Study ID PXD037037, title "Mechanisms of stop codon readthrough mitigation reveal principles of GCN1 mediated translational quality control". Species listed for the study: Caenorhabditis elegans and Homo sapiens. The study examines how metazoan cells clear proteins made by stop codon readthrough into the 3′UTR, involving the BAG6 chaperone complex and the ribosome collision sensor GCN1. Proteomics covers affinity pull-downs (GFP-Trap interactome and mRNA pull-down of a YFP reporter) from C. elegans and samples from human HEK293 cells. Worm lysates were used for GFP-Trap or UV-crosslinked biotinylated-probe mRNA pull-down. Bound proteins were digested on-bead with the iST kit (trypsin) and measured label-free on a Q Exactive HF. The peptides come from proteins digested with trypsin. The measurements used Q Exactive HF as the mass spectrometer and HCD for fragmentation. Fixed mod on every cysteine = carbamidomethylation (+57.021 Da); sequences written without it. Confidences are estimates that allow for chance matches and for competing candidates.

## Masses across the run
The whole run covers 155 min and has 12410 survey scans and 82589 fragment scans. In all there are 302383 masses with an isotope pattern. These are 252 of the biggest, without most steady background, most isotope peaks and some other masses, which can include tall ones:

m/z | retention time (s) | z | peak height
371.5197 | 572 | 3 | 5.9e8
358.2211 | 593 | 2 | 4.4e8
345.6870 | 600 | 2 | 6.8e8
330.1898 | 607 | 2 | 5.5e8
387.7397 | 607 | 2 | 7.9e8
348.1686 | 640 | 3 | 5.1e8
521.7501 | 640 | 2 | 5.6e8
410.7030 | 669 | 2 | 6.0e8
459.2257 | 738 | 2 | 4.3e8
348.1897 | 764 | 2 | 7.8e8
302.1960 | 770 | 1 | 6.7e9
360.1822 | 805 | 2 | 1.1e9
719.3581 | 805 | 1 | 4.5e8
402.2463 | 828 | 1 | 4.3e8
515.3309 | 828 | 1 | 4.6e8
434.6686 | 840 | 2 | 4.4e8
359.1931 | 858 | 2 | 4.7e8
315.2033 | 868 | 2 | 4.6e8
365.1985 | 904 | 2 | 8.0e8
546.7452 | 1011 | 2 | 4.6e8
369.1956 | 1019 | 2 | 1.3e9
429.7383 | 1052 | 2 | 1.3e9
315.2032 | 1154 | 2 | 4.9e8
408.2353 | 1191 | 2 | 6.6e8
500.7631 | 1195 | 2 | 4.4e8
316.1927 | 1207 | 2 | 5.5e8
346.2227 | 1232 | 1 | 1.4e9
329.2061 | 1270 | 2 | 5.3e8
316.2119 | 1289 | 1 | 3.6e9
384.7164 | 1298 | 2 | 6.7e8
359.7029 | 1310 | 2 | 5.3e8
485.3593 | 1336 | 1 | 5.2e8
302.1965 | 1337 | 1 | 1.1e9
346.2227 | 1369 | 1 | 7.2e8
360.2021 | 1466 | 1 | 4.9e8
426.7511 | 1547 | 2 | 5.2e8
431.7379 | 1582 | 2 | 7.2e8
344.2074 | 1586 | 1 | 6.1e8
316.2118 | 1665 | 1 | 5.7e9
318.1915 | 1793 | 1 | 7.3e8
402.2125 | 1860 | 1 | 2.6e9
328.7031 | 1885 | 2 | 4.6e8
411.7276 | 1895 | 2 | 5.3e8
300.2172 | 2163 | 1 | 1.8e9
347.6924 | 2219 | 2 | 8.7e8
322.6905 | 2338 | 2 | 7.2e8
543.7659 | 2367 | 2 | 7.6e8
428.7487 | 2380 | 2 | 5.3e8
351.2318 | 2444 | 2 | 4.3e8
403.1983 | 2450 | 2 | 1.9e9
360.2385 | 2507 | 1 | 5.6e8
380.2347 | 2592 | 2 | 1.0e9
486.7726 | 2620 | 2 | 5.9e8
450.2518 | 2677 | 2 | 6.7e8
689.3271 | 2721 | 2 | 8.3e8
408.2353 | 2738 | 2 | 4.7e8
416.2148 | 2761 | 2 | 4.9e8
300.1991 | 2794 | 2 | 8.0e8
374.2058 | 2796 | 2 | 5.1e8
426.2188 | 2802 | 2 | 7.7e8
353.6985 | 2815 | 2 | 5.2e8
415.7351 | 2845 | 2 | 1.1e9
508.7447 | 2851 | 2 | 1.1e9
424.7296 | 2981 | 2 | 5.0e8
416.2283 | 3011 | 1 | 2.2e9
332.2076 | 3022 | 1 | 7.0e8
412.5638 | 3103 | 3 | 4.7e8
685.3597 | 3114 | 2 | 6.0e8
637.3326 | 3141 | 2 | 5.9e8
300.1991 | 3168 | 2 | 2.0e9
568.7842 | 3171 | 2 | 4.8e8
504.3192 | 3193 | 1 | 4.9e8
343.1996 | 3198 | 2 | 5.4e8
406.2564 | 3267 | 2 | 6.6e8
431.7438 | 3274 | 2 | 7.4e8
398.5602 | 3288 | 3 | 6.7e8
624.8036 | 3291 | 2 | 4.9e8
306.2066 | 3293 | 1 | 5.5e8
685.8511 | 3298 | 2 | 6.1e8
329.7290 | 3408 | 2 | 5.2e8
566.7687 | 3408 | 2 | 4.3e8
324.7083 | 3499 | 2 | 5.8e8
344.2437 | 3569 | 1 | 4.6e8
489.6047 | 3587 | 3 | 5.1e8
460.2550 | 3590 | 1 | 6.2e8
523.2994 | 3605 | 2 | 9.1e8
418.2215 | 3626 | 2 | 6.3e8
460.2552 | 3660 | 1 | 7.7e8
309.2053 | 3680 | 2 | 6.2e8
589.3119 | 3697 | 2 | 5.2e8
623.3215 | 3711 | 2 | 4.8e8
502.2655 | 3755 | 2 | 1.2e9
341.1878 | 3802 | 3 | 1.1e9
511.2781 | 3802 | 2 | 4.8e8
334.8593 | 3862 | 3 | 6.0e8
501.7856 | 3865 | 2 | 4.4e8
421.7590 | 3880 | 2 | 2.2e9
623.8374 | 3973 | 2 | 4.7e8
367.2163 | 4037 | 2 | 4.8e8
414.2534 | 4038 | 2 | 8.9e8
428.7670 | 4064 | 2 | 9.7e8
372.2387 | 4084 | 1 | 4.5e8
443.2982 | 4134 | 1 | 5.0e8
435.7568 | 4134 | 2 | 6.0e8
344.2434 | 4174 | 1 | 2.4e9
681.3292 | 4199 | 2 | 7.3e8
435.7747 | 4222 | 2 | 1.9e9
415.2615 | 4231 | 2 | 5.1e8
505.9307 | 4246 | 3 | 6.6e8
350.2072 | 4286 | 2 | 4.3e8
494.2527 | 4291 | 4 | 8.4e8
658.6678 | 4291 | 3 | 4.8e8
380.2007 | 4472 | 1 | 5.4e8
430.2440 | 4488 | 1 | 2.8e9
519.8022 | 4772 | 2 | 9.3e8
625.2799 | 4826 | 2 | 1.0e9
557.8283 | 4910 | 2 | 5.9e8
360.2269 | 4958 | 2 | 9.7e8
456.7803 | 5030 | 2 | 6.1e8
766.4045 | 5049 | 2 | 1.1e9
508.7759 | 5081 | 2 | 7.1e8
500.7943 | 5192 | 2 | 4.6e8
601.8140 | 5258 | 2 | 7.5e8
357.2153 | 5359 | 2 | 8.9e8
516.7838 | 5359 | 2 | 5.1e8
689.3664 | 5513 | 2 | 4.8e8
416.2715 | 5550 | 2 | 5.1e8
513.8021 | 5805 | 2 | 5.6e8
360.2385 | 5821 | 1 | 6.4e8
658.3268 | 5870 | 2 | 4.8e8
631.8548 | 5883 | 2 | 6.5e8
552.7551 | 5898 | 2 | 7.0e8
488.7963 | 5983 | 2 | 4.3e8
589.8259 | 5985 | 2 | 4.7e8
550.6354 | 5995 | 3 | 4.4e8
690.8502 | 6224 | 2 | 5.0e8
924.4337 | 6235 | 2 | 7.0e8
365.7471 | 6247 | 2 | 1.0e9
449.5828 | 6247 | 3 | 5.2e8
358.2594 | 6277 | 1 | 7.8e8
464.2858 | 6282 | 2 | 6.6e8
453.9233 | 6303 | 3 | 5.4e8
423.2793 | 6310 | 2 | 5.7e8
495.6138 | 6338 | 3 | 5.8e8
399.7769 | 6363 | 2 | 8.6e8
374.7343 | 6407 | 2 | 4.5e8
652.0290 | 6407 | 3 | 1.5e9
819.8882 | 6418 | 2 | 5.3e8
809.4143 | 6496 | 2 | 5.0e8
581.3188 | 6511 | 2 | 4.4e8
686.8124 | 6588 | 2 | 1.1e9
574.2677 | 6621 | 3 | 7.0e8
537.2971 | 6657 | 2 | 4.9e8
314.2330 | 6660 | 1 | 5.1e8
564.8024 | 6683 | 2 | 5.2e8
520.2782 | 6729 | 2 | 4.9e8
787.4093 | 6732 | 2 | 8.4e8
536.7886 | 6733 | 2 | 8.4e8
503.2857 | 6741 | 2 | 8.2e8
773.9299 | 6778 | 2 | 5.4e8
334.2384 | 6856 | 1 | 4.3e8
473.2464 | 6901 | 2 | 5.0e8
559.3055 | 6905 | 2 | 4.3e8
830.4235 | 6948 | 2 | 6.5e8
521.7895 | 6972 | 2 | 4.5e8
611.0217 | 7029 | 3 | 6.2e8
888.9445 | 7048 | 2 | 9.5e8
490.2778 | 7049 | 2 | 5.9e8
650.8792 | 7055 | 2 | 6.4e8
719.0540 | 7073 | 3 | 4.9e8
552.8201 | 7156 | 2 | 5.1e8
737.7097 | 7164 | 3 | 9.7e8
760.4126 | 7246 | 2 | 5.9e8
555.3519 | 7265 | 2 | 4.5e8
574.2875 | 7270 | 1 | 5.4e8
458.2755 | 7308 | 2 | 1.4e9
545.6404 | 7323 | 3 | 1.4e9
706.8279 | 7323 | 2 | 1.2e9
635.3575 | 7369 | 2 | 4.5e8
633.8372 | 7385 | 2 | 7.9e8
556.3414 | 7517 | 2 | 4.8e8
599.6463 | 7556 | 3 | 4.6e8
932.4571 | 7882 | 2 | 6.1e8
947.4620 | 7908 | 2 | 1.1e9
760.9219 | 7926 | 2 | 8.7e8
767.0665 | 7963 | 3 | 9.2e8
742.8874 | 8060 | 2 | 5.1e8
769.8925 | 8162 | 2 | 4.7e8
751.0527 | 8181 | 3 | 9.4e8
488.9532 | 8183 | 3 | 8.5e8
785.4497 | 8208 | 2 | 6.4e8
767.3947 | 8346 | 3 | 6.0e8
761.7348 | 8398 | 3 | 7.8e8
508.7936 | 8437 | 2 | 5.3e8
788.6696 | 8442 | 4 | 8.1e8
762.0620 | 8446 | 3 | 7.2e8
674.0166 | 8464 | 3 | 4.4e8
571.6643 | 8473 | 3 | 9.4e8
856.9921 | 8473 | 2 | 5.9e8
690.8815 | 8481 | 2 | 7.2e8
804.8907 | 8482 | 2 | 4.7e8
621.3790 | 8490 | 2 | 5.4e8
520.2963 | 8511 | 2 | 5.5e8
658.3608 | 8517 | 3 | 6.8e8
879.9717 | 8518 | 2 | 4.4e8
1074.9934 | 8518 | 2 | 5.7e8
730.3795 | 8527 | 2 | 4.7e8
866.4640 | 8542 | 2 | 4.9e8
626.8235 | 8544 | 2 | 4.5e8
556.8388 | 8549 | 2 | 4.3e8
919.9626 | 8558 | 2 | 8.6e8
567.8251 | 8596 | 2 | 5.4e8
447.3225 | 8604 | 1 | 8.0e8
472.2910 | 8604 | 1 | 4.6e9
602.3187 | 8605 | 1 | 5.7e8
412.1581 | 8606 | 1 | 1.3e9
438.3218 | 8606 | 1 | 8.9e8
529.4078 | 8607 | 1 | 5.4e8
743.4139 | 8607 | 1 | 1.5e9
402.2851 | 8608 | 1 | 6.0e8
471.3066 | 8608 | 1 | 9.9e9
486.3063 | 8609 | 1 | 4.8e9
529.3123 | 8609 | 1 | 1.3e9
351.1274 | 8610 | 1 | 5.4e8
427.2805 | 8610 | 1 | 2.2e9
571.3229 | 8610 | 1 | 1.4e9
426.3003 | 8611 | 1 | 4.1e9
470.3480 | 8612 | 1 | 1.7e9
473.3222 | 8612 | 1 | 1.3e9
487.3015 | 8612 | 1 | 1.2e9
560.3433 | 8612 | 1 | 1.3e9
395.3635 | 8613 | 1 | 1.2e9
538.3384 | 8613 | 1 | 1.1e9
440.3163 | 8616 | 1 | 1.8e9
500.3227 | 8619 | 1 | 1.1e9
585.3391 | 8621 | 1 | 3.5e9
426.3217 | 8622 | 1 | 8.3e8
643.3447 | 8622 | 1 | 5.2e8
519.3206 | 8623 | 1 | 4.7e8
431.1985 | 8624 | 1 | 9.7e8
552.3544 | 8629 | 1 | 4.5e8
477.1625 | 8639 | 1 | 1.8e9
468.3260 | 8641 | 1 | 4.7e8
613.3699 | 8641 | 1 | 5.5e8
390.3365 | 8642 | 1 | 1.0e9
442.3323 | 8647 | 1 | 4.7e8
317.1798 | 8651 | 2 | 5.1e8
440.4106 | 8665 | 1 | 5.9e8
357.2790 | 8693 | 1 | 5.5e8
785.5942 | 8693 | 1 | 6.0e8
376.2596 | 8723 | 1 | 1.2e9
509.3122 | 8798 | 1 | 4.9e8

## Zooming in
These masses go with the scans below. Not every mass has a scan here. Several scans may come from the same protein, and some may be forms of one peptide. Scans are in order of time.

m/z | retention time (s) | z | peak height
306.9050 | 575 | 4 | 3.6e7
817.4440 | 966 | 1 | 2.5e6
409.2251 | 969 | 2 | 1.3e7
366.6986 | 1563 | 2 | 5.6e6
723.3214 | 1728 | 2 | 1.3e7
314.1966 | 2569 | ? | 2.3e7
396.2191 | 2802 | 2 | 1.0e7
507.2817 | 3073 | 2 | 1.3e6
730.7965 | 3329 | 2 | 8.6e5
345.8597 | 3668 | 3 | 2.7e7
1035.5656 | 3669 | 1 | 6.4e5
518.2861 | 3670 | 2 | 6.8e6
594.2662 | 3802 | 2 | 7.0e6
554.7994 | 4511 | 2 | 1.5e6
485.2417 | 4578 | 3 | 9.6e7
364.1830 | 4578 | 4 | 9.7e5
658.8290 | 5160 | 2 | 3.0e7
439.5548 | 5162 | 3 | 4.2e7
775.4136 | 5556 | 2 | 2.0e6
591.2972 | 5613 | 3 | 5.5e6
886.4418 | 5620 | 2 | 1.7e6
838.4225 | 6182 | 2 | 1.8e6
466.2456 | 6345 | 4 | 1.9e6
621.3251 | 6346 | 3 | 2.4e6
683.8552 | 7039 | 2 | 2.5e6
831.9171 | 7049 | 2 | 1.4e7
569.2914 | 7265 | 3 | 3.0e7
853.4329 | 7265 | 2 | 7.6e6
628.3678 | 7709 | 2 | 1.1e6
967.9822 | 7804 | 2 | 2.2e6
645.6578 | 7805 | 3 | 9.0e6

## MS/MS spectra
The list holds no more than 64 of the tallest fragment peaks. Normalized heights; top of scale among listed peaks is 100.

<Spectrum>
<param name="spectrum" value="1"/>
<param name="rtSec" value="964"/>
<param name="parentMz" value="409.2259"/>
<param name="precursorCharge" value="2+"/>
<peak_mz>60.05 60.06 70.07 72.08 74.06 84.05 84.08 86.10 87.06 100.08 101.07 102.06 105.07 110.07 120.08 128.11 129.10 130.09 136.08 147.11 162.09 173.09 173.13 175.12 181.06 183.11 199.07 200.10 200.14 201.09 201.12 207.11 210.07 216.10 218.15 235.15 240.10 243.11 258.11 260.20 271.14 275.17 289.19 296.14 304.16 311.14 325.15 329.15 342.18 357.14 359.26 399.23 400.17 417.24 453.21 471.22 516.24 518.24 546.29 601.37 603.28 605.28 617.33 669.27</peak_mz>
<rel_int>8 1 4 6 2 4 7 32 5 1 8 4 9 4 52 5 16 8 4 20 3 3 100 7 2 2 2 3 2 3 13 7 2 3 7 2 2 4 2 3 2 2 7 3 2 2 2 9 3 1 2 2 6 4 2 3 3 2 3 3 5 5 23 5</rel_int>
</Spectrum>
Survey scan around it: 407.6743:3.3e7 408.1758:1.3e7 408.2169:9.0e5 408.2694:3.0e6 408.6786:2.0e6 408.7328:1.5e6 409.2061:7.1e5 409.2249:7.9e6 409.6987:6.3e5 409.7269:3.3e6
Explained peaks:
- a1, 60.05
- immonium E-H2O, 84.05
- immonium K-NH3, 84.08
- immonium L/I, 86.10
- immonium Q, 101.07
- immonium E, 102.06
- y1-H2O, 129.10
- y1-NH3, 130.09
- y1, 147.11
- internal-AE-CO, 173.09
- a2, 173.13
- b2-H2O, 183.11
- internal-QA, 200.10
- y2-H2O, 200.14
- internal-AE, 201.09
- b2, 201.12
- y2, 218.15
- internal-EQ-H2O, 240.10
- internal-EQ, 258.11
- internal-QAA, 271.14
- y3, 289.19
- internal-AEQ-H2O, 311.14
- internal-AEQ, 329.15
- y4-H2O, 399.23
- y4, 417.24
- y5, 546.29
- y6, 617.33
Top hit: SIAEQAAK
How sure: 99%

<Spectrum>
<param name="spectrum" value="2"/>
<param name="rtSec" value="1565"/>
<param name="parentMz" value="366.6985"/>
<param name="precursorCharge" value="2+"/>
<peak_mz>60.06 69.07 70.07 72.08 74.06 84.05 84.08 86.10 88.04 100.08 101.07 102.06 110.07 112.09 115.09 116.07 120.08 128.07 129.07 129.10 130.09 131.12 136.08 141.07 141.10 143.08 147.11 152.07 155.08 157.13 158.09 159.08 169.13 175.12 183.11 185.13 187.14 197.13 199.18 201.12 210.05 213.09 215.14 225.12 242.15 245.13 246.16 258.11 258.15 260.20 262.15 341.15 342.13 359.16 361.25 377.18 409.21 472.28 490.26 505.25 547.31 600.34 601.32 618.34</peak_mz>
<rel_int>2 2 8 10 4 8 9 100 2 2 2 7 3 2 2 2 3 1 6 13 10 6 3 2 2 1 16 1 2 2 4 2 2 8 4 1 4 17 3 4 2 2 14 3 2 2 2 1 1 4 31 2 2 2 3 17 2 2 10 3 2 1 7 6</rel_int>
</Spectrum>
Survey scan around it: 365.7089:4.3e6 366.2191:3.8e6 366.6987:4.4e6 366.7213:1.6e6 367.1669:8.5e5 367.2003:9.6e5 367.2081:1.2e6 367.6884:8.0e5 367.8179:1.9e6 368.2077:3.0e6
Explained peaks: none made
Top hit: no reliable match

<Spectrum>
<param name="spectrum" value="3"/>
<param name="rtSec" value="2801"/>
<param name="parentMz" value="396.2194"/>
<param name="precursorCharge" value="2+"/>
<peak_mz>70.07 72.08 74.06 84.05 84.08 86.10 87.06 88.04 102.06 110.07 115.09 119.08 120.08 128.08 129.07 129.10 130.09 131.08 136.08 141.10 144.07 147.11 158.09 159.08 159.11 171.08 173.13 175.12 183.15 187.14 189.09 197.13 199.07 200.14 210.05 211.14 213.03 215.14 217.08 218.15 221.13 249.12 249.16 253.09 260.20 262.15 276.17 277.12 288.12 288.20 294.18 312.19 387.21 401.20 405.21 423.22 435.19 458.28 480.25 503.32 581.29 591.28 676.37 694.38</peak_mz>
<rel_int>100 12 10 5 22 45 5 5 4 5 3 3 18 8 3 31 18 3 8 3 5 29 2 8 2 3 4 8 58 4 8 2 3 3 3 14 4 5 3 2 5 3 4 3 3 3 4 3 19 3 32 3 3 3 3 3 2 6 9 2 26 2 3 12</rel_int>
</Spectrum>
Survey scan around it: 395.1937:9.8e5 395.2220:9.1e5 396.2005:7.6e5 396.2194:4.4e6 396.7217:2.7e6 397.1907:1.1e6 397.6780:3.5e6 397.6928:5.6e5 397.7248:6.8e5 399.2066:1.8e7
Explained peaks:
- immonium P, 70.07
- immonium T, 74.06
- immonium E-H2O, 84.05
- immonium K-NH3, 84.08
- immonium L/I, 86.10
- immonium E, 102.06
- immonium F, 120.08
- y1-H2O, 129.10
- y1-NH3, 130.09
- internal-TG-CO, 131.08
- y1, 147.11
- internal-TG, 159.08
- a2, 183.15
- internal-LT-CO, 187.14
- internal-LT-H2O, 197.13
- b2, 211.14
- internal-LT, 215.14
- internal-EF-CO, 249.12
- internal-EF, 277.12
- internal-TGE, 288.12
- y2, 294.18
- b3, 312.19
- p-H2O 2+, 387.21
- internal-LTGE, 401.20
- y3-H2O, 405.21
- y3, 423.22
- internal-TGEF, 435.19
- y4, 480.25
- y5, 581.29
- y6-H2O, 676.37
- y6, 694.38
Top hit: PLTGEFK
How sure: 99%

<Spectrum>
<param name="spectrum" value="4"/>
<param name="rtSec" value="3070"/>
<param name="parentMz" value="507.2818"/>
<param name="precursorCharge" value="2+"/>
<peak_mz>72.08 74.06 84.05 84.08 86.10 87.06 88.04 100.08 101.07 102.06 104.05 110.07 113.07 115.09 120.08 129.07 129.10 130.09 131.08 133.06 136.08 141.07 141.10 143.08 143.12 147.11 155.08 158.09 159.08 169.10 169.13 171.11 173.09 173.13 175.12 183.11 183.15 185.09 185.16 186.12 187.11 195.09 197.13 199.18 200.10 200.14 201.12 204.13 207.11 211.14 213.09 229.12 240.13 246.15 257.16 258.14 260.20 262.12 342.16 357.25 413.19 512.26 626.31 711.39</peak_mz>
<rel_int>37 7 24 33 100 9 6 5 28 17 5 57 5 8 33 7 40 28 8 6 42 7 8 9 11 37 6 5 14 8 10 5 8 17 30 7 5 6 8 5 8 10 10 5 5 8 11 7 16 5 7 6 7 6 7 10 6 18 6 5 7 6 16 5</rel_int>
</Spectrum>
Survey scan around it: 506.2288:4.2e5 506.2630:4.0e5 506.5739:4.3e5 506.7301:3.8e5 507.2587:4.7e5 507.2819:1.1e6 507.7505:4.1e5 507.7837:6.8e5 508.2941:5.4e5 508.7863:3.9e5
Explained peaks:
- immonium V, 72.08
- immonium Q-NH3, 84.05
- immonium K-NH3, 84.08
- immonium L/I, 86.10
- immonium N, 87.06
- immonium Q, 101.07
- immonium H, 110.07
- immonium F, 120.08
- y1-H2O, 129.10
- y1-NH3, 130.09
- y1, 147.11
- b2, 195.09
- y2-H2O, 257.16
- y2-NH3, 258.14
- b3, 342.16
- b4, 413.19
- b5, 512.26
- b6, 626.31
Top hit: HGFAVNIQK
How sure: 98%

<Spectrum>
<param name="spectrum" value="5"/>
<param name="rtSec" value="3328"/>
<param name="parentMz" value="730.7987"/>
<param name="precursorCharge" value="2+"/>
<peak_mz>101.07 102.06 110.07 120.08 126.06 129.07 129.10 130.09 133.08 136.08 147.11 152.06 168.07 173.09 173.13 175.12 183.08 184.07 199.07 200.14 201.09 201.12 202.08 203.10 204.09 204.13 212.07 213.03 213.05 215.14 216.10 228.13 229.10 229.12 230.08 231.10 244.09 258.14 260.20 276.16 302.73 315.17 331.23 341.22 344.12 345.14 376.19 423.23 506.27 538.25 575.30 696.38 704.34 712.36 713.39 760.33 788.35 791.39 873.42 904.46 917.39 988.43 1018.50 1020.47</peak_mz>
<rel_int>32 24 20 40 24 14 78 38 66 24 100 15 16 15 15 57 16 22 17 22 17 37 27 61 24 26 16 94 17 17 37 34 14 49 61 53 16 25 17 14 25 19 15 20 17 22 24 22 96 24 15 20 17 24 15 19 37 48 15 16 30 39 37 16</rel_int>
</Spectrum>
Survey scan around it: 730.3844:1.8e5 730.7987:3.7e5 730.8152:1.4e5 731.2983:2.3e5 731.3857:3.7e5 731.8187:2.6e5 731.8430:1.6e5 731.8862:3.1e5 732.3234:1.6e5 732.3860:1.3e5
Explained peaks:
- immonium E, 102.06
- immonium F, 120.08
- y1-H2O, 129.10
- y1-NH3, 130.09
- immonium Y, 136.08
- y1, 147.11
- a2, 202.08
- b2-H2O, 212.07
- b2-NH3, 213.05
- b2, 230.08
- y2-H2O, 258.14
- y2, 276.16
- b3, 344.12
- y3, 423.23
- y4, 538.25
- y6, 788.35
- y7, 917.39
- y8, 988.43
Top hit: NDNEAESYDFEK
How sure: 99%

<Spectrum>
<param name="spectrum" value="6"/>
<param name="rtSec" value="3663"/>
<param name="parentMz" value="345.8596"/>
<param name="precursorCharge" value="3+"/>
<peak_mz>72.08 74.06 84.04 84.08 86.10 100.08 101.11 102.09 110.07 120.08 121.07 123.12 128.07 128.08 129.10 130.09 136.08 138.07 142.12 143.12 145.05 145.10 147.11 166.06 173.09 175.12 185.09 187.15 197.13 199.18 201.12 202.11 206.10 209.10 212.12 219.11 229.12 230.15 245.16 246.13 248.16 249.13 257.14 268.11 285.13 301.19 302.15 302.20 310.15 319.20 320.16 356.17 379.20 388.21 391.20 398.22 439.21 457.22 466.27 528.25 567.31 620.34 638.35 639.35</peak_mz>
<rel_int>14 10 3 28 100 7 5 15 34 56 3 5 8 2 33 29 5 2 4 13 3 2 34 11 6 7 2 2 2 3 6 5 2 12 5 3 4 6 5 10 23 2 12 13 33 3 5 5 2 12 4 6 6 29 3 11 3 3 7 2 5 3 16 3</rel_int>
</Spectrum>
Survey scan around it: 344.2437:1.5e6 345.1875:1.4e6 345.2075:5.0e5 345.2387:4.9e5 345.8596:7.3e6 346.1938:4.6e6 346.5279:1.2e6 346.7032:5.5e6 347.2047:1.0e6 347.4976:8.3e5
Explained peaks:
- y1 2+, 74.06
- immonium K-NH3, 84.08
- immonium L/I, 86.10
- immonium K, 101.11
- immonium H, 110.07
- immonium F, 120.08
- y1-H2O, 129.10
- y1-NH3, 130.09
- internal-AT-CO, 145.10
- y1, 147.11
- internal-AT, 173.09
- internal-HA, 209.10
- internal-FA, 219.11
- y2-H2O, 230.15
- y2, 248.16
- internal-TF, 249.13
- internal-FH-CO, 257.14
- internal-FH, 285.13
- y3-H2O, 301.19
- internal-ATF-H2O, 302.15
- internal-HAT, 310.15
- y3, 319.20
- internal-ATF, 320.16
- internal-FHA, 356.17
- y7-H2O 2+, 379.20
- y7 2+, 388.21
- internal-ATFA, 391.20
- b3, 398.22
- internal-FHAT, 457.22
- y4, 466.27
- y5, 567.31
- y6-H2O, 620.34
- y6, 638.35
Top hit: LFHATFATK
How sure: 99%

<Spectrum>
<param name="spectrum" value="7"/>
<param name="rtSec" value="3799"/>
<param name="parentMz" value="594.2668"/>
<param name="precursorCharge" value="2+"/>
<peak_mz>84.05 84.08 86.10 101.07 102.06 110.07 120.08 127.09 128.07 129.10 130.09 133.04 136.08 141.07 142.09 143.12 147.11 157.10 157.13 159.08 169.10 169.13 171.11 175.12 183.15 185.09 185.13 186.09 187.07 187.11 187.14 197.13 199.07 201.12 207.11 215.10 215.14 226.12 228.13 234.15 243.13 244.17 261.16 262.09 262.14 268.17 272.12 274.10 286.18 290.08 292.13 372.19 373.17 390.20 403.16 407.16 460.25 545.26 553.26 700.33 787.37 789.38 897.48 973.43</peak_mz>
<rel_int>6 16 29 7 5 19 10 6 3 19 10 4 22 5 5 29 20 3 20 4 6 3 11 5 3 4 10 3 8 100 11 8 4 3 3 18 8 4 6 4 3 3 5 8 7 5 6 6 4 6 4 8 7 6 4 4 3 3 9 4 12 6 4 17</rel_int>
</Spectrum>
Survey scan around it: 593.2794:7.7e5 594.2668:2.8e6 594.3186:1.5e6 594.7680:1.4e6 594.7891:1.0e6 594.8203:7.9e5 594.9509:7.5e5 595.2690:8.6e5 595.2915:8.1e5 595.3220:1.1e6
Explained peaks:
- immonium E-H2O, 84.05
- immonium K-NH3, 84.08
- immonium Q, 101.07
- immonium E, 102.06
- immonium F, 120.08
- y1-H2O, 129.10
- y1-NH3, 130.09
- immonium Y, 136.08
- y1, 147.11
- internal-VG, 157.10
- internal-GE-CO, 159.08
- internal-GE, 187.07
- a2, 187.11
- b2, 215.10
- y2, 262.14
- b3, 272.12
- internal-GES, 274.10
- internal-YQ, 292.13
- y3-H2O, 372.19
- y3-NH3, 373.17
- y3, 390.20
- internal-YQD, 407.16
- y4, 553.26
- y5, 700.33
- y6, 787.37
- y8, 973.43
Top hit: DVGESFYQDK
How sure: 99%

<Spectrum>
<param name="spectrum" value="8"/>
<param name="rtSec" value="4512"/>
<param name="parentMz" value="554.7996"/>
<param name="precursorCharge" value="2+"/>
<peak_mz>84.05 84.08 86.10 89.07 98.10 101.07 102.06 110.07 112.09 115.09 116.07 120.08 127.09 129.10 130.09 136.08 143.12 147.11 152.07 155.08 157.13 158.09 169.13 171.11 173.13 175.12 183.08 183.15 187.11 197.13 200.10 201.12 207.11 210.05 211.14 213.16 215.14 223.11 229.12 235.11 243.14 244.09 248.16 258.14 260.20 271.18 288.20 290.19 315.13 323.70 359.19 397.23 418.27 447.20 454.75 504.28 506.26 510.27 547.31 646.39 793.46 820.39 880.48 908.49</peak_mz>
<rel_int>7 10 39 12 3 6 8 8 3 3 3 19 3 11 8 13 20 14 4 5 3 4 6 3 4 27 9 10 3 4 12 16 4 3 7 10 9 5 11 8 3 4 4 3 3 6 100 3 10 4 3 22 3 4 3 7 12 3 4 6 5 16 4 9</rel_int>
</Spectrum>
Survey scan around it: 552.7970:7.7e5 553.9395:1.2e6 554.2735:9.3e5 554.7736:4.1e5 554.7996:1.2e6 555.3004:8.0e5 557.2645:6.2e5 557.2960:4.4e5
Explained peaks:
- immonium E-H2O, 84.05
- immonium K-NH3, 84.08
- immonium L/I, 86.10
- immonium E, 102.06
- y1-H2O, 129.10
- y1-NH3, 130.09
- immonium Y, 136.08
- y1, 147.11
- a2, 201.12
- b2, 229.12
- y2, 248.16
- y6 2+, 323.70
- y4, 418.27
- y5, 547.31
- y6, 646.39
- y8, 880.48
Top hit: VEAYVEGLTK
How sure: 99%

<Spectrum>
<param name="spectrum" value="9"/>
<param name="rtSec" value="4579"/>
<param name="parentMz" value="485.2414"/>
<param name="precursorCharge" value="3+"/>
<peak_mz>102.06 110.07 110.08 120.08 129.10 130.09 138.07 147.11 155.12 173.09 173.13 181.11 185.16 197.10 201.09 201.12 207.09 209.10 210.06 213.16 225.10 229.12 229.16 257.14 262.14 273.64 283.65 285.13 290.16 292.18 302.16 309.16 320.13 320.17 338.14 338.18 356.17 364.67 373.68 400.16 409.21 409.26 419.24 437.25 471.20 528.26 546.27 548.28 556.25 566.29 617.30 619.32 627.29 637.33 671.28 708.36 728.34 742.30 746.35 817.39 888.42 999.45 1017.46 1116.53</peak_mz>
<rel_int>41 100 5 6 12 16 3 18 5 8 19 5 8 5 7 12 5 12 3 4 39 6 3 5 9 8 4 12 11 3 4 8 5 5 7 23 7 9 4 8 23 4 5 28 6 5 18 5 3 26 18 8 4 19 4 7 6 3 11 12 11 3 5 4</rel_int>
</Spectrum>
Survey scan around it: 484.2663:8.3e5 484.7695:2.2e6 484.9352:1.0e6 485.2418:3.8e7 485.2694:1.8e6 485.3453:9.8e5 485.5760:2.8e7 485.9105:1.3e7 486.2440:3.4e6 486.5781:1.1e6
Explained peaks:
- immonium E, 102.06
- immonium H, 110.07
- immonium F, 120.08
- y1-H2O, 129.10
- y1-NH3, 130.09
- y1, 147.11
- internal-EA-CO, 173.09
- internal-SI-CO, 173.13
- internal-AH-CO, 181.11
- internal-IV-CO, 185.16
- a2, 197.10
- internal-EA, 201.09
- internal-SI, 201.12
- b2-H2O, 207.09
- internal-AH, 209.10
- internal-IV, 213.16
- b2, 225.10
- internal-VE, 229.12
- internal-HF-CO, 257.14
- y2, 262.14
- y4 2+, 273.64
- b5 2+, 283.65
- internal-HF, 285.13
- y5 2+, 309.16
- internal-EAH-H2O, 320.13
- b3-H2O, 320.17
- internal-EAH, 338.14
- b3, 338.18
- internal-AHF, 356.17
- y6-H2O 2+, 364.67
- y6 2+, 373.68
- internal-HFD, 400.16
- y3, 409.21
- a4, 409.26
- b4-H2O, 419.24
- b4, 437.25
- internal-AHFD, 471.20
- y4-H2O, 528.26
- y4, 546.27
- b5-H2O, 548.28
- b5, 566.29
- y5, 617.30
- b6-H2O, 619.32
- b6, 637.33
- b7, 708.36
- y6-H2O, 728.34
- y6, 746.35
- y7, 817.39
- y8, 888.42
- y9-H2O, 999.45
- y9, 1017.46
- y10, 1116.53
Top hit: HSIVEAAEAHFDK
How sure: 99%

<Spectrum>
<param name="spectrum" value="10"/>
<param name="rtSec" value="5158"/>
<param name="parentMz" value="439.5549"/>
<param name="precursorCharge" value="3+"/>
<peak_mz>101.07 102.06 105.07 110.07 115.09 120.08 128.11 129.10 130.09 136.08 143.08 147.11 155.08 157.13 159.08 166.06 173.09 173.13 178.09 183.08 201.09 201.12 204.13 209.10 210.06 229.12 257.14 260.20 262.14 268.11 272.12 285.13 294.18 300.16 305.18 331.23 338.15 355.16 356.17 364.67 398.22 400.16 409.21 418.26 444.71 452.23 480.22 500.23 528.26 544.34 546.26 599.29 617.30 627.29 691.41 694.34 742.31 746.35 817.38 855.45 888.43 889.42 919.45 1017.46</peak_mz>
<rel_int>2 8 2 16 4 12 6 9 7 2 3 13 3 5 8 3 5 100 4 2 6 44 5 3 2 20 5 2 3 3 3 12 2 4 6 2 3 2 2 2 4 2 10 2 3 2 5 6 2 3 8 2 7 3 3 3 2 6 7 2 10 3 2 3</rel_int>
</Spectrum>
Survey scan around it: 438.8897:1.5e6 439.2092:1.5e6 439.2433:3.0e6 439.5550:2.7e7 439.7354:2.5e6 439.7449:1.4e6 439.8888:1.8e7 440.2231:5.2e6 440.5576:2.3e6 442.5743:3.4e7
Against scan 9, this peptide measures about 137.06 Da lighter. Shared peaks include that scan's y2, y3, y4, y5, y6, y7, y8 and y9. Shifted by that mass: scan 9's b3 to 201.12 (b2 here).
Explained peaks:
- immonium E, 102.06
- immonium H, 110.07
- internal-AA-CO, 115.09
- immonium F, 120.08
- y1-H2O, 129.10
- y1-NH3, 130.09
- internal-AA, 143.08
- y1, 147.11
- internal-EA-CO, 173.09
- a2, 173.13
- internal-EA-H2O, 183.08
- internal-EA, 201.09
- b2, 201.12
- internal-AH, 209.10
- internal-VE, 229.12
- internal-HF-CO, 257.14
- y2, 262.14
- internal-EAA, 272.12
- internal-HF, 285.13
- internal-VEA, 300.16
- internal-EAH, 338.15
- internal-AHF, 356.17
- y6-H2O 2+, 364.67
- internal-HFD, 400.16
- y3, 409.21
- y8 2+, 444.71
- y9-H2O 2+, 500.23
- b10 2+, 528.26
- y4, 546.26
- y5-H2O, 599.29
- y5, 617.30
- y6, 746.35
- y7, 817.38
- y8, 888.43
- y9, 1017.46
Top hit: SIVEAAEAHFDK
How sure: 99%

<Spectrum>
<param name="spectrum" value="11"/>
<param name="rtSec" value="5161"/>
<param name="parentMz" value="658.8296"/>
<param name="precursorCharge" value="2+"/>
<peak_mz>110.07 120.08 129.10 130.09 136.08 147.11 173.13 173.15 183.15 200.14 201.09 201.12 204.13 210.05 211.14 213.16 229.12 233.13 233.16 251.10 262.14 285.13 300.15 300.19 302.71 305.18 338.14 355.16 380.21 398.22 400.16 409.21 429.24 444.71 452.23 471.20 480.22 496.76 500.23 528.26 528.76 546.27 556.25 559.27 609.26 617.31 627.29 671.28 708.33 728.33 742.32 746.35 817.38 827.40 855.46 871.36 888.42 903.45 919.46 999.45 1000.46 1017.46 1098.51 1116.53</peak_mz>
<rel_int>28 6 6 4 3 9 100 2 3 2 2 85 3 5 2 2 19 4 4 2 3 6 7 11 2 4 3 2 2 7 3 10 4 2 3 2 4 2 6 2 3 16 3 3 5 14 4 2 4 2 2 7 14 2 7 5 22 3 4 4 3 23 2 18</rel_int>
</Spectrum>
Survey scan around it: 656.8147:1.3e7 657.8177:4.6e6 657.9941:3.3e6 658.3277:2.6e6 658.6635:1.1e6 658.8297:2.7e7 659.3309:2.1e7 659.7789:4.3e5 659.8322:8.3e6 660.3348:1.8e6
The same neutral mass as scan 10, at another charge and at about the same time. Recurring here: scan 10's y3, y4, y5, y6, y7, y8, y8 2+ and y9.
Explained peaks:
- immonium H, 110.07
- immonium F, 120.08
- y1-H2O, 129.10
- y1-NH3, 130.09
- y1, 147.11
- a2, 173.13
- internal-EA, 201.09
- b2, 201.12
- internal-IV, 213.16
- internal-VE, 229.12
- y2, 262.14
- internal-HF, 285.13
- internal-VEA, 300.15
- b3, 300.19
- internal-EAH, 338.14
- internal-HFD, 400.16
- y3, 409.21
- b4, 429.24
- y8 2+, 444.71
- internal-AHFD, 471.20
- y9-H2O 2+, 500.23
- y4-H2O, 528.26
- y4, 546.27
- y5, 617.31
- y6-H2O, 728.33
- y6, 746.35
- y7, 817.38
- y8, 888.42
- y9-H2O, 999.45
- y9, 1017.46
- y10-H2O, 1098.51
- y10, 1116.53
Top hit: SIVEAAEAHFDK
How sure: 99%

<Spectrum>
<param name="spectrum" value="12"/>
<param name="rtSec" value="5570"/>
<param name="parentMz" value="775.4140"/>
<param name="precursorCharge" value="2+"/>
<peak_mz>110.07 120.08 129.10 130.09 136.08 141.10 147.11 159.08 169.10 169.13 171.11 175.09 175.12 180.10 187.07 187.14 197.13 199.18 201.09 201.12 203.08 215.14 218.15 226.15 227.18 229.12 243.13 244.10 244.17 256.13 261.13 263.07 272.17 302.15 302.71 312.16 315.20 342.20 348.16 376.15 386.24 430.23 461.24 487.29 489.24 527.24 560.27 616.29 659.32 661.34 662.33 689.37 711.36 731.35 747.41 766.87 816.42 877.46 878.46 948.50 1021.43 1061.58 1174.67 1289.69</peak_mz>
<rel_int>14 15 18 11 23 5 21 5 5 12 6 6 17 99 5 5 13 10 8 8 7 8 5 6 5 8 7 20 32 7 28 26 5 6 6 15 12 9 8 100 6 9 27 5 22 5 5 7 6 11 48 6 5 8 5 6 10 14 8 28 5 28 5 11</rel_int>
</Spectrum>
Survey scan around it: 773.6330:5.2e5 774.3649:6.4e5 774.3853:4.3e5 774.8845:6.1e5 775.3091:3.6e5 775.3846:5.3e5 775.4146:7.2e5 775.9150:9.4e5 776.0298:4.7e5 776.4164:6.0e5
Explained peaks:
- y1-H2O, 129.10
- y1-NH3, 130.09
- y1, 147.11
- b2-CH4SO, 197.13
- y2-H2O, 226.15
- y2, 244.17
- b2, 261.13
- b3-CH4SO, 312.16
- y3, 315.20
- internal-DIL, 342.20
- a3, 348.16
- b3, 376.15
- y4, 386.24
- y9-H2O 2+, 430.23
- a4, 461.24
- y5, 487.29
- b4, 489.24
- y9, 877.46
- y10, 948.50
- y11, 1061.58
- y12, 1174.67
- y13, 1289.69
Top hit: LM[Oxidation]DILATSTTTAAPK
How sure: 99%

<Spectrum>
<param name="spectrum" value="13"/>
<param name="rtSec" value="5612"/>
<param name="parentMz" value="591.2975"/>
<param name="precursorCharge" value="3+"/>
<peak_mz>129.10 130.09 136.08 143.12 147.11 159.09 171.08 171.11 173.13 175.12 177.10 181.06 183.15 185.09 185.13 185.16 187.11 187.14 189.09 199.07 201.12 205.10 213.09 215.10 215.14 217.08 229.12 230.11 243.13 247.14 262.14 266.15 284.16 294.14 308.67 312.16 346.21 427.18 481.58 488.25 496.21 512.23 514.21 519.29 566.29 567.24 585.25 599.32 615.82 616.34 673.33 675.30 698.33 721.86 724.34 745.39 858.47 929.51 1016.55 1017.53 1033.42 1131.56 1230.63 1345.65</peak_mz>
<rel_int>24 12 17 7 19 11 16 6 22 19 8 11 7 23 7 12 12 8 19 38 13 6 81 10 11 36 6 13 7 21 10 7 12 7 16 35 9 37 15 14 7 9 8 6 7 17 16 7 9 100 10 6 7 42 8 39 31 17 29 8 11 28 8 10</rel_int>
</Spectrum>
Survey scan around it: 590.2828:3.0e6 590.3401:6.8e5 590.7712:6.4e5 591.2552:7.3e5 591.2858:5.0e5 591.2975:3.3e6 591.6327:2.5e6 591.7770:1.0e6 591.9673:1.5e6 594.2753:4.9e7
Explained peaks:
- y1-H2O, 129.10
- y1-NH3, 130.09
- y1, 147.11
- internal-SI-CO, 173.13
- internal-PD-CO, 185.09
- internal-AL, 185.13
- internal-DV-CO, 187.11
- a2, 189.09
- b2-H2O, 199.07
- internal-SI, 201.12
- internal-PD, 213.09
- internal-DV, 215.10
- internal-LE-CO, 215.14
- b2, 217.08
- internal-LE, 243.13
- y2, 262.14
- y5 2+, 308.67
- b3-H2O, 312.16
- internal-PDVD, 427.18
- y13 3+, 481.58
- y4, 519.29
- y10 2+, 566.29
- internal-PDVDSA, 585.25
- y5-NH3, 599.32
- y11 2+, 615.82
- y5, 616.34
- y12 2+, 673.33
- y13 2+, 721.86
- y6, 745.39
- y7, 858.47
- y8, 929.51
- y9, 1016.55
- y10, 1131.56
- y11, 1230.63
- y12, 1345.65
Top hit: ESIPDVDSALEPTRDK
How sure: 99%

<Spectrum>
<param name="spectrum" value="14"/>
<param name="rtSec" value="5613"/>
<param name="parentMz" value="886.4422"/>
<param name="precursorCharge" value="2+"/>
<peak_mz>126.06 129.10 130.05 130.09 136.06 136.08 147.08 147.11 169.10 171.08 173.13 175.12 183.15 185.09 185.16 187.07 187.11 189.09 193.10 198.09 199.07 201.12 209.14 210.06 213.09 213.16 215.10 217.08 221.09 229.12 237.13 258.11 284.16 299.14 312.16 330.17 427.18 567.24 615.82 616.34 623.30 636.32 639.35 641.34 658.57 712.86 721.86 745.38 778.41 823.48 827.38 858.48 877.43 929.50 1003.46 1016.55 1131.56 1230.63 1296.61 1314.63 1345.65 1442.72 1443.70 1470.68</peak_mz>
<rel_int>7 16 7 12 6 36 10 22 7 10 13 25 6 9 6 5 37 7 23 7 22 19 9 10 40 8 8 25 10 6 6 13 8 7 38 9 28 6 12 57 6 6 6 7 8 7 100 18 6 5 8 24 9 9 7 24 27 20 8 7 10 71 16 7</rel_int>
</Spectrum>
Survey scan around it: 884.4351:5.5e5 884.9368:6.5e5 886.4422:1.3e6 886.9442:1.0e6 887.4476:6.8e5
The same neutral mass as scan 13, at another charge and at about the same time. Recurring here: that scan's y7, y8, y9, y10, y11, y11 2+, y12 and y13 2+.
Explained peaks:
- y1-H2O, 129.10
- y1-NH3, 130.09
- y1, 147.11
- internal-SI-CO, 173.13
- internal-PD-CO, 185.09
- internal-DV-CO, 187.11
- a2, 189.09
- b2-H2O, 199.07
- internal-SI, 201.12
- internal-PD, 213.09
- internal-DV, 215.10
- b2, 217.08
- b3-H2O, 312.16
- b3, 330.17
- internal-PDVD, 427.18
- y11 2+, 615.82
- y5, 616.34
- b6-H2O, 623.30
- y13-H2O 2+, 712.86
- y13 2+, 721.86
- y6, 745.38
- y14 2+, 778.41
- y7, 858.48
- p-H2O 2+, 877.43
- y8, 929.50
- y9, 1016.55
- y10, 1131.56
- y11, 1230.63
- y12, 1345.65
- y13, 1442.72
Top hit: ESIPDVDSALEPTRDK
How sure: 99%

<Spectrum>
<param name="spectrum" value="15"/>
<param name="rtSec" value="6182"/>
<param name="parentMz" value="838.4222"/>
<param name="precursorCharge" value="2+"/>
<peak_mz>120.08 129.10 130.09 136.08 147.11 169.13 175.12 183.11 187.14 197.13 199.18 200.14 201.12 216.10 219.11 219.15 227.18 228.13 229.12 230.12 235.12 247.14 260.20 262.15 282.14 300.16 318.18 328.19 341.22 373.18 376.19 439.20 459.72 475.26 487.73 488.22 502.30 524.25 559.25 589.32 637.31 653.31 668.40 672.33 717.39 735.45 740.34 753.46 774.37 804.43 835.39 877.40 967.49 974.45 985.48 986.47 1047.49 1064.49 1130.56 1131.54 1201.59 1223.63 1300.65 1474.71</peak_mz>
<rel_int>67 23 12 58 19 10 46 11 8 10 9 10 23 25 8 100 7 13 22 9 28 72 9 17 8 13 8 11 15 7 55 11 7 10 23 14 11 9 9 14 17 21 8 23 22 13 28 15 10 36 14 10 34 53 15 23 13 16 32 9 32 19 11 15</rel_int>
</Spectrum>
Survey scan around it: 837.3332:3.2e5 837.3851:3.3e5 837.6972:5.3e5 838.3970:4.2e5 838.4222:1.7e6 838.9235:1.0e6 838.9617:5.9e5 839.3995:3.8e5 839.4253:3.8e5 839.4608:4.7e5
Explained peaks:
- immonium F, 120.08
- y1-H2O, 129.10
- y1-NH3, 130.09
- immonium Y, 136.08
- y1, 147.11
- internal-VE-CO, 201.12
- internal-SGA, 216.10
- a2, 219.15
- internal-VE, 229.12
- b2, 247.14
- y2, 260.20
- internal-EVA-H2O, 282.14
- internal-EVA, 300.16
- internal-VEV, 328.19
- b3, 376.19
- b4, 475.26
- y4, 502.30
- y5, 589.32
- y7, 717.39
- y8, 804.43
- y9, 967.49
- y10, 1130.56
- y11, 1201.59
- y12, 1300.65
Top hit: FVEVAYYSGASNQLK
How sure: 99%

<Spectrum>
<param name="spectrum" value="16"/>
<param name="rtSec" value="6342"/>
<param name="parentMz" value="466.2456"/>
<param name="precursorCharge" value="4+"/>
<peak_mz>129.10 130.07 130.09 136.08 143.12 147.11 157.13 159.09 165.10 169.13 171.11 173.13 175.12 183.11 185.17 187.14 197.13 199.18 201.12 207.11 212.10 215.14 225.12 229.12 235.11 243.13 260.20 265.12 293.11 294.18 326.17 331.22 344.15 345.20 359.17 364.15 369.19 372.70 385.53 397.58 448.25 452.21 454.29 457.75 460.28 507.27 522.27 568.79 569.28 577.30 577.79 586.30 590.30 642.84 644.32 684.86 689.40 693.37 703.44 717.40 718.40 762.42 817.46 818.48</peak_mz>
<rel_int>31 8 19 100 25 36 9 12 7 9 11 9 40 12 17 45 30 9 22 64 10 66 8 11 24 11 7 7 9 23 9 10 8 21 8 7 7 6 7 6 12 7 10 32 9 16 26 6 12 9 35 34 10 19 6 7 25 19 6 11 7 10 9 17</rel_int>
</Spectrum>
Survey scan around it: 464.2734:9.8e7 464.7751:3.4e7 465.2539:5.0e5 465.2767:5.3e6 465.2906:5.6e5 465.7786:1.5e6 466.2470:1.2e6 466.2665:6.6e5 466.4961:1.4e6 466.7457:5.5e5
Explained peaks:
- immonium Y, 136.08
- y1, 175.12
- a2, 207.11
- b2, 235.11
- y2, 331.22
- b3, 364.15
- y5 2+, 372.70
- y7 2+, 457.75
- y8 2+, 522.27
- y9-H2O 2+, 577.30
- y9-NH3 2+, 577.79
- y9 2+, 586.30
- y4-NH3, 590.30
- y10 2+, 642.84
- y11-NH3 2+, 684.86
- y11 2+, 693.37
Top hit: AYELTLQEGLHFERR
How sure: 99%

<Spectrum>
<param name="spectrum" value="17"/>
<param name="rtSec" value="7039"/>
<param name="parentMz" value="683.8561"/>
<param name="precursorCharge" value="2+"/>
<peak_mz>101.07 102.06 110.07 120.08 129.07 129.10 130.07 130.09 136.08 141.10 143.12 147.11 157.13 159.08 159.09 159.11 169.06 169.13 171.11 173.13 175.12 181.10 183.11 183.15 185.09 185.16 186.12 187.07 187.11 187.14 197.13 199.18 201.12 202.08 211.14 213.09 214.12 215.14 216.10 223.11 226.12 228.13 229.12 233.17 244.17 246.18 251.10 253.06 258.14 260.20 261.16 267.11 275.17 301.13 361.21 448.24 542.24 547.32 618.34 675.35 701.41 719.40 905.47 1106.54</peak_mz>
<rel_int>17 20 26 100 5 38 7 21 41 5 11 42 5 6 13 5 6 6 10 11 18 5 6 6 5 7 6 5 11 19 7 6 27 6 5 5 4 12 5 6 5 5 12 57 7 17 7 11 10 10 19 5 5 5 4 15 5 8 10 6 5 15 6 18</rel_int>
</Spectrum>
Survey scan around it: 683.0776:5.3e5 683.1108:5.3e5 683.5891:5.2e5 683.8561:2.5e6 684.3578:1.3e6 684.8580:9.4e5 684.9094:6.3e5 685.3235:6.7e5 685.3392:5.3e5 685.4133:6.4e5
Explained peaks:
- immonium F, 120.08
- y1-H2O, 129.10
- y1-NH3, 130.09
- internal-AV-CO, 143.12
- y1, 147.11
- immonium W, 159.09
- internal-VS-CO, 159.11
- internal-AV, 171.11
- internal-LS-CO, 173.13
- internal-LS-H2O, 183.11
- internal-VS, 187.11
- internal-LS, 201.12
- internal-SN, 202.08
- a2, 233.17
- y2, 246.18
- internal-AVS, 258.14
- b2, 261.16
- internal-NW, 301.13
- y3, 361.21
- y4, 448.24
- y5, 547.32
- y6, 618.34
- p-NH3 2+, 675.35
- y7, 719.40
- y8, 905.47
- y10, 1106.54
Top hit: FLSNWTAVSDVK
How sure: 99%

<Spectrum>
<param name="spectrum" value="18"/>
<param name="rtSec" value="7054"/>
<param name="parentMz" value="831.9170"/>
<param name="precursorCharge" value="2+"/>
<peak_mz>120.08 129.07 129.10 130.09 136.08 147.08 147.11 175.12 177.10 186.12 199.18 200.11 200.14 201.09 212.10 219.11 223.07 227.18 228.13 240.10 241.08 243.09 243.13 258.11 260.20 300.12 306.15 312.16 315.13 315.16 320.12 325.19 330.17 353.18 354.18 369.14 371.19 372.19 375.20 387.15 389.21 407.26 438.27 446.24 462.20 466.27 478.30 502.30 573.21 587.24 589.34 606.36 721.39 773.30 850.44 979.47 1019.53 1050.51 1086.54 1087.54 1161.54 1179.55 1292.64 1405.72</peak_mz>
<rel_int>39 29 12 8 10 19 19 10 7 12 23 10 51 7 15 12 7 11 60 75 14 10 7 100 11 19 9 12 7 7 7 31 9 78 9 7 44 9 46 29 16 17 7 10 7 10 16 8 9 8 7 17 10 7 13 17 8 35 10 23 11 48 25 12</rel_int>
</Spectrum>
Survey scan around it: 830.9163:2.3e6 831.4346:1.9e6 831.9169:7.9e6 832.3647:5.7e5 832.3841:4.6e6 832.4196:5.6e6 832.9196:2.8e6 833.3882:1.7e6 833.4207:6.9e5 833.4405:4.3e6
Explained peaks:
- immonium F, 120.08
- y1-H2O, 129.10
- y1-NH3, 130.09
- y1, 147.11
- internal-LI-CO, 199.18
- internal-EA, 201.09
- internal-AF, 219.11
- internal-LI, 227.18
- b2-H2O, 240.10
- b2-NH3, 241.08
- internal-IE, 243.13
- b2, 258.11
- y2, 260.20
- internal-DQA, 315.13
- b3-H2O, 353.18
- b3, 371.19
- y3, 407.26
- internal-DQAF, 462.20
- b4-H2O, 466.27
- y4, 478.30
- y5-NH3, 589.34
- y5, 606.36
- y6, 721.39
- y7, 850.44
- y8, 979.47
- y9, 1050.51
- y10-H2O, 1161.54
- y10, 1179.55
- y11, 1292.64
- y12, 1405.72
Top hit: EQLIEAEEDQAFLK
How sure: 99%

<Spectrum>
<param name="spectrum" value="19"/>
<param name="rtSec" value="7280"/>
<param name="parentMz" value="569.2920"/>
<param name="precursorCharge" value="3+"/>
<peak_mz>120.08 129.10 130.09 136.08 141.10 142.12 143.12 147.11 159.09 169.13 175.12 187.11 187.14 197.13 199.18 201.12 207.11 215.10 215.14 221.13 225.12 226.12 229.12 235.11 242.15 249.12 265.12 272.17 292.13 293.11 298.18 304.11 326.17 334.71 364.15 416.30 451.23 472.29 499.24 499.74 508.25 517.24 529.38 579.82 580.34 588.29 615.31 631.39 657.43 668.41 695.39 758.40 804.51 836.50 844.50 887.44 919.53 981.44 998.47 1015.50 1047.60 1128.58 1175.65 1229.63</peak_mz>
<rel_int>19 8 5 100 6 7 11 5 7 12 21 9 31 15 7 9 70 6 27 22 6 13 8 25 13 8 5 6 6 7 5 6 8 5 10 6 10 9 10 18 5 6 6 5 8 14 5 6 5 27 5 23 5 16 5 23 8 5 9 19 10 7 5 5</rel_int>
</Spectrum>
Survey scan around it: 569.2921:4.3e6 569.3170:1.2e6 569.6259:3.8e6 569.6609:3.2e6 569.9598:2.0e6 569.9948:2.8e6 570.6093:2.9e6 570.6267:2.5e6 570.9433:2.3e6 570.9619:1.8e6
Against scan 16, the neutral mass is about 156.10 Da lighter. The peaks in common include scan 16's b2, b3 and y1. Moved by the same mass, divided by the ion's charge: scan 16's y9 2+ to 508.25 (y8 2+ here), y11 2+ to 615.31 (y10 2+ here).
Explained peaks:
- immonium F, 120.08
- immonium Y, 136.08
- y1, 175.12
- internal-LT-CO, 187.14
- internal-LT-H2O, 197.13
- a2, 207.11
- internal-LT, 215.14
- y3 2+, 226.12
- b2, 235.11
- internal-LQ, 242.15
- internal-YE-CO, 265.12
- internal-YE, 293.11
- b3, 364.15
- y3, 451.23
- y8-H2O 2+, 499.24
- y8-NH3 2+, 499.74
- y8 2+, 508.25
- y4, 588.29
- y10 2+, 615.31
- y6, 758.40
- y7, 887.44
- y8-NH3, 998.47
- y8, 1015.50
- y9, 1128.58
- y10, 1229.63
Top hit: AYELTLQEGLHFER
How sure: 99%

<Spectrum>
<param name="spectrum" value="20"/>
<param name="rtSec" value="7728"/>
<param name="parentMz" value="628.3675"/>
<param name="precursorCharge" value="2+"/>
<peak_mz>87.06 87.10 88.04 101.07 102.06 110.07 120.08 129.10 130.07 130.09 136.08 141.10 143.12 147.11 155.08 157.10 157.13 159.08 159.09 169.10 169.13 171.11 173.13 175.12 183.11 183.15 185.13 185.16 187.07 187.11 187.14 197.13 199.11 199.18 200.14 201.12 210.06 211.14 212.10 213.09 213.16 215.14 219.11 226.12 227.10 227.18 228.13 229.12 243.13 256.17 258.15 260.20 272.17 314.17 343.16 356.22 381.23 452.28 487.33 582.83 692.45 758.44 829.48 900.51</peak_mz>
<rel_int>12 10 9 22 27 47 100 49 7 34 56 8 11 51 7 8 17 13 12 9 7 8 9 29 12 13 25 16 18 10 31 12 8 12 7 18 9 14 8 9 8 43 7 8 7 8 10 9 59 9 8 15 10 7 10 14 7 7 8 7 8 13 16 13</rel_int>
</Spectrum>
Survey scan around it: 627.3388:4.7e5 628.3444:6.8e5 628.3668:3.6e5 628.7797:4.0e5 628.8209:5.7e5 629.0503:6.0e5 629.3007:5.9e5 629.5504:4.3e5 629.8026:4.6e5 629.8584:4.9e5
Explained peaks: none made
Top hit: no reliable match

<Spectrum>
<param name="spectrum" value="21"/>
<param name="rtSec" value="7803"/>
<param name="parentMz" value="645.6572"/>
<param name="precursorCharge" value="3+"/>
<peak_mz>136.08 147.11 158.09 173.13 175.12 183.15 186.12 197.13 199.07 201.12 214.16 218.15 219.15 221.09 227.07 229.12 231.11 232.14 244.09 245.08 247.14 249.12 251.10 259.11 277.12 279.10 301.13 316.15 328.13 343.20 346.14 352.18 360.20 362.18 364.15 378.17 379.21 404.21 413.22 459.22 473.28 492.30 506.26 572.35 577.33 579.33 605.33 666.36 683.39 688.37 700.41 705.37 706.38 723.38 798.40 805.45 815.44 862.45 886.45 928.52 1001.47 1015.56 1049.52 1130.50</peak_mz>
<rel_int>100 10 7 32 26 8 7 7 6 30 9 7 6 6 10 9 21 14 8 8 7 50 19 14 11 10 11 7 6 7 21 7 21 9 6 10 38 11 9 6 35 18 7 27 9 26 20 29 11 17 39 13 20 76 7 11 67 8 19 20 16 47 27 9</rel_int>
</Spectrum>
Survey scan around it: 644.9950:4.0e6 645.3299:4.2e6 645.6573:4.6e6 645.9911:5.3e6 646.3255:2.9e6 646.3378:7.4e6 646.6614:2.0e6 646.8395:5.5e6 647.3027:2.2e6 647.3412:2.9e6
Explained peaks:
- immonium Y, 136.08
- y1-NH3, 158.09
- internal-VT-CO, 173.13
- y1, 175.12
- internal-VT, 201.12
- internal-YG, 221.09
- internal-ED-H2O, 227.07
- internal-VE, 229.12
- y2, 232.14
- internal-ED, 245.08
- internal-DY-CO, 251.10
- internal-DY, 279.10
- b3, 343.20
- y3-NH3, 362.18
- internal-VDY, 378.17
- y3, 379.21
- y4, 492.30
- b4, 506.26
- a5, 577.33
- y5, 579.33
- b5, 605.33
- y6, 666.36
- b6-H2O, 688.37
- y7-H2O, 705.37
- b6, 706.38
- y7, 723.38
- b7, 805.45
- y8, 886.45
- y9, 1001.47
- b9, 1049.52
- y10, 1130.50
Top hit: KVDYVTVEDYGSSIFGR
How sure: 99%

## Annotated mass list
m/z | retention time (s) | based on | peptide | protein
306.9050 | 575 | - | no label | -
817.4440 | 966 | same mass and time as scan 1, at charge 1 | SIAEQAAK | rars-1
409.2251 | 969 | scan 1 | SIAEQAAK | rars-1
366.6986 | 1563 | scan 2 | no label | -
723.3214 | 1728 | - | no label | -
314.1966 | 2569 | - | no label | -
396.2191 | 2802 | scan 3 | PLTGEFK | ugt-62
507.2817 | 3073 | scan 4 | HGFAVNIQK | ugt-62
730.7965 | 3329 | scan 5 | NDNEAESYDFEK | Y110A7A.11
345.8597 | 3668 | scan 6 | LFHATFATK | ech-6
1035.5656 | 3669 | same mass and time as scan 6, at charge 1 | LFHATFATK | ech-6
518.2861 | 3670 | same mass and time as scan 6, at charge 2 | LFHATFATK | ech-6
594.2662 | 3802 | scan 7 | DVGESFYQDK | rars-1
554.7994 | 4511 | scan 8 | VEAYVEGLTK | ugt-62
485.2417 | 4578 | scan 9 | HSIVEAAEAHFDK | Cardiac phospholamban (A5Z2S9)
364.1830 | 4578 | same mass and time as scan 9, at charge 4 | HSIVEAAEAHFDK | Cardiac phospholamban (A5Z2S9)
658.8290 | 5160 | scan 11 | SIVEAAEAHFDK | Cardiac phospholamban (A5Z2S9)
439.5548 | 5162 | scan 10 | SIVEAAEAHFDK | Cardiac phospholamban (A5Z2S9)
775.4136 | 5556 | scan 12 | LM[Oxidation]DILATSTTTAAPK | dli-1
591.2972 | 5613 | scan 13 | ESIPDVDSALEPTRDK | dli-1
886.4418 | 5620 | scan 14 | ESIPDVDSALEPTRDK | dli-1
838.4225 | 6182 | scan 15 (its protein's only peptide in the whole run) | FVEVAYYSGASNQLK | gcy-28 (rests on one peptide)
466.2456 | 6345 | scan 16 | AYELTLQEGLHFERR | ech-6
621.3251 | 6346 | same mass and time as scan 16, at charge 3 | AYELTLQEGLHFERR | ech-6
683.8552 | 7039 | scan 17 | FLSNWTAVSDVK | ech-6
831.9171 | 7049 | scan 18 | EQLIEAEEDQAFLK | dli-1
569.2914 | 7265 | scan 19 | AYELTLQEGLHFER | ech-6
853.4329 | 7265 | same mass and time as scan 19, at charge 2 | AYELTLQEGLHFER | ech-6
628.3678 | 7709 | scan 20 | no label | -
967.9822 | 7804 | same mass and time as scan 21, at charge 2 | KVDYVTVEDYGSSIFGR | rars-1
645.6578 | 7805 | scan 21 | KVDYVTVEDYGSSIFGR | rars-1

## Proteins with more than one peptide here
- Scans 1, 7 and 21: 3 peptides of Probable arginine--tRNA ligase, cytoplasmic (rars-1, Q19825). These scans cover residues 67-74, 116-132 and 384-393 of its 713 residues.
- Scans 3, 4 and 8: 3 peptides of UDP-glucuronosyltransferase (ugt-62, Q21603). These scans cover residues 74-83, 285-291 and 409-417 of its 531 residues.
- Scans 6, 16, 17 and 19: 4 peptides of Probable enoyl-CoA hydratase, mitochondrial (ech-6, P34559). These scans cover residues 114-125 and 245-268 of its 288 residues.
- Scans 9, 10 and 11: 2 peptides of Cardiac phospholamban (CELE_ZK809.8, A5Z2S9). These scans cover residues 16-28 of its 64 residues.
- Scans 12, 13, 14 and 18: 3 peptides of Dynein light intermediate chain (dli-1, G5ED34). These scans cover residues 323-338, 345-358 and 360-374 of its 443 residues.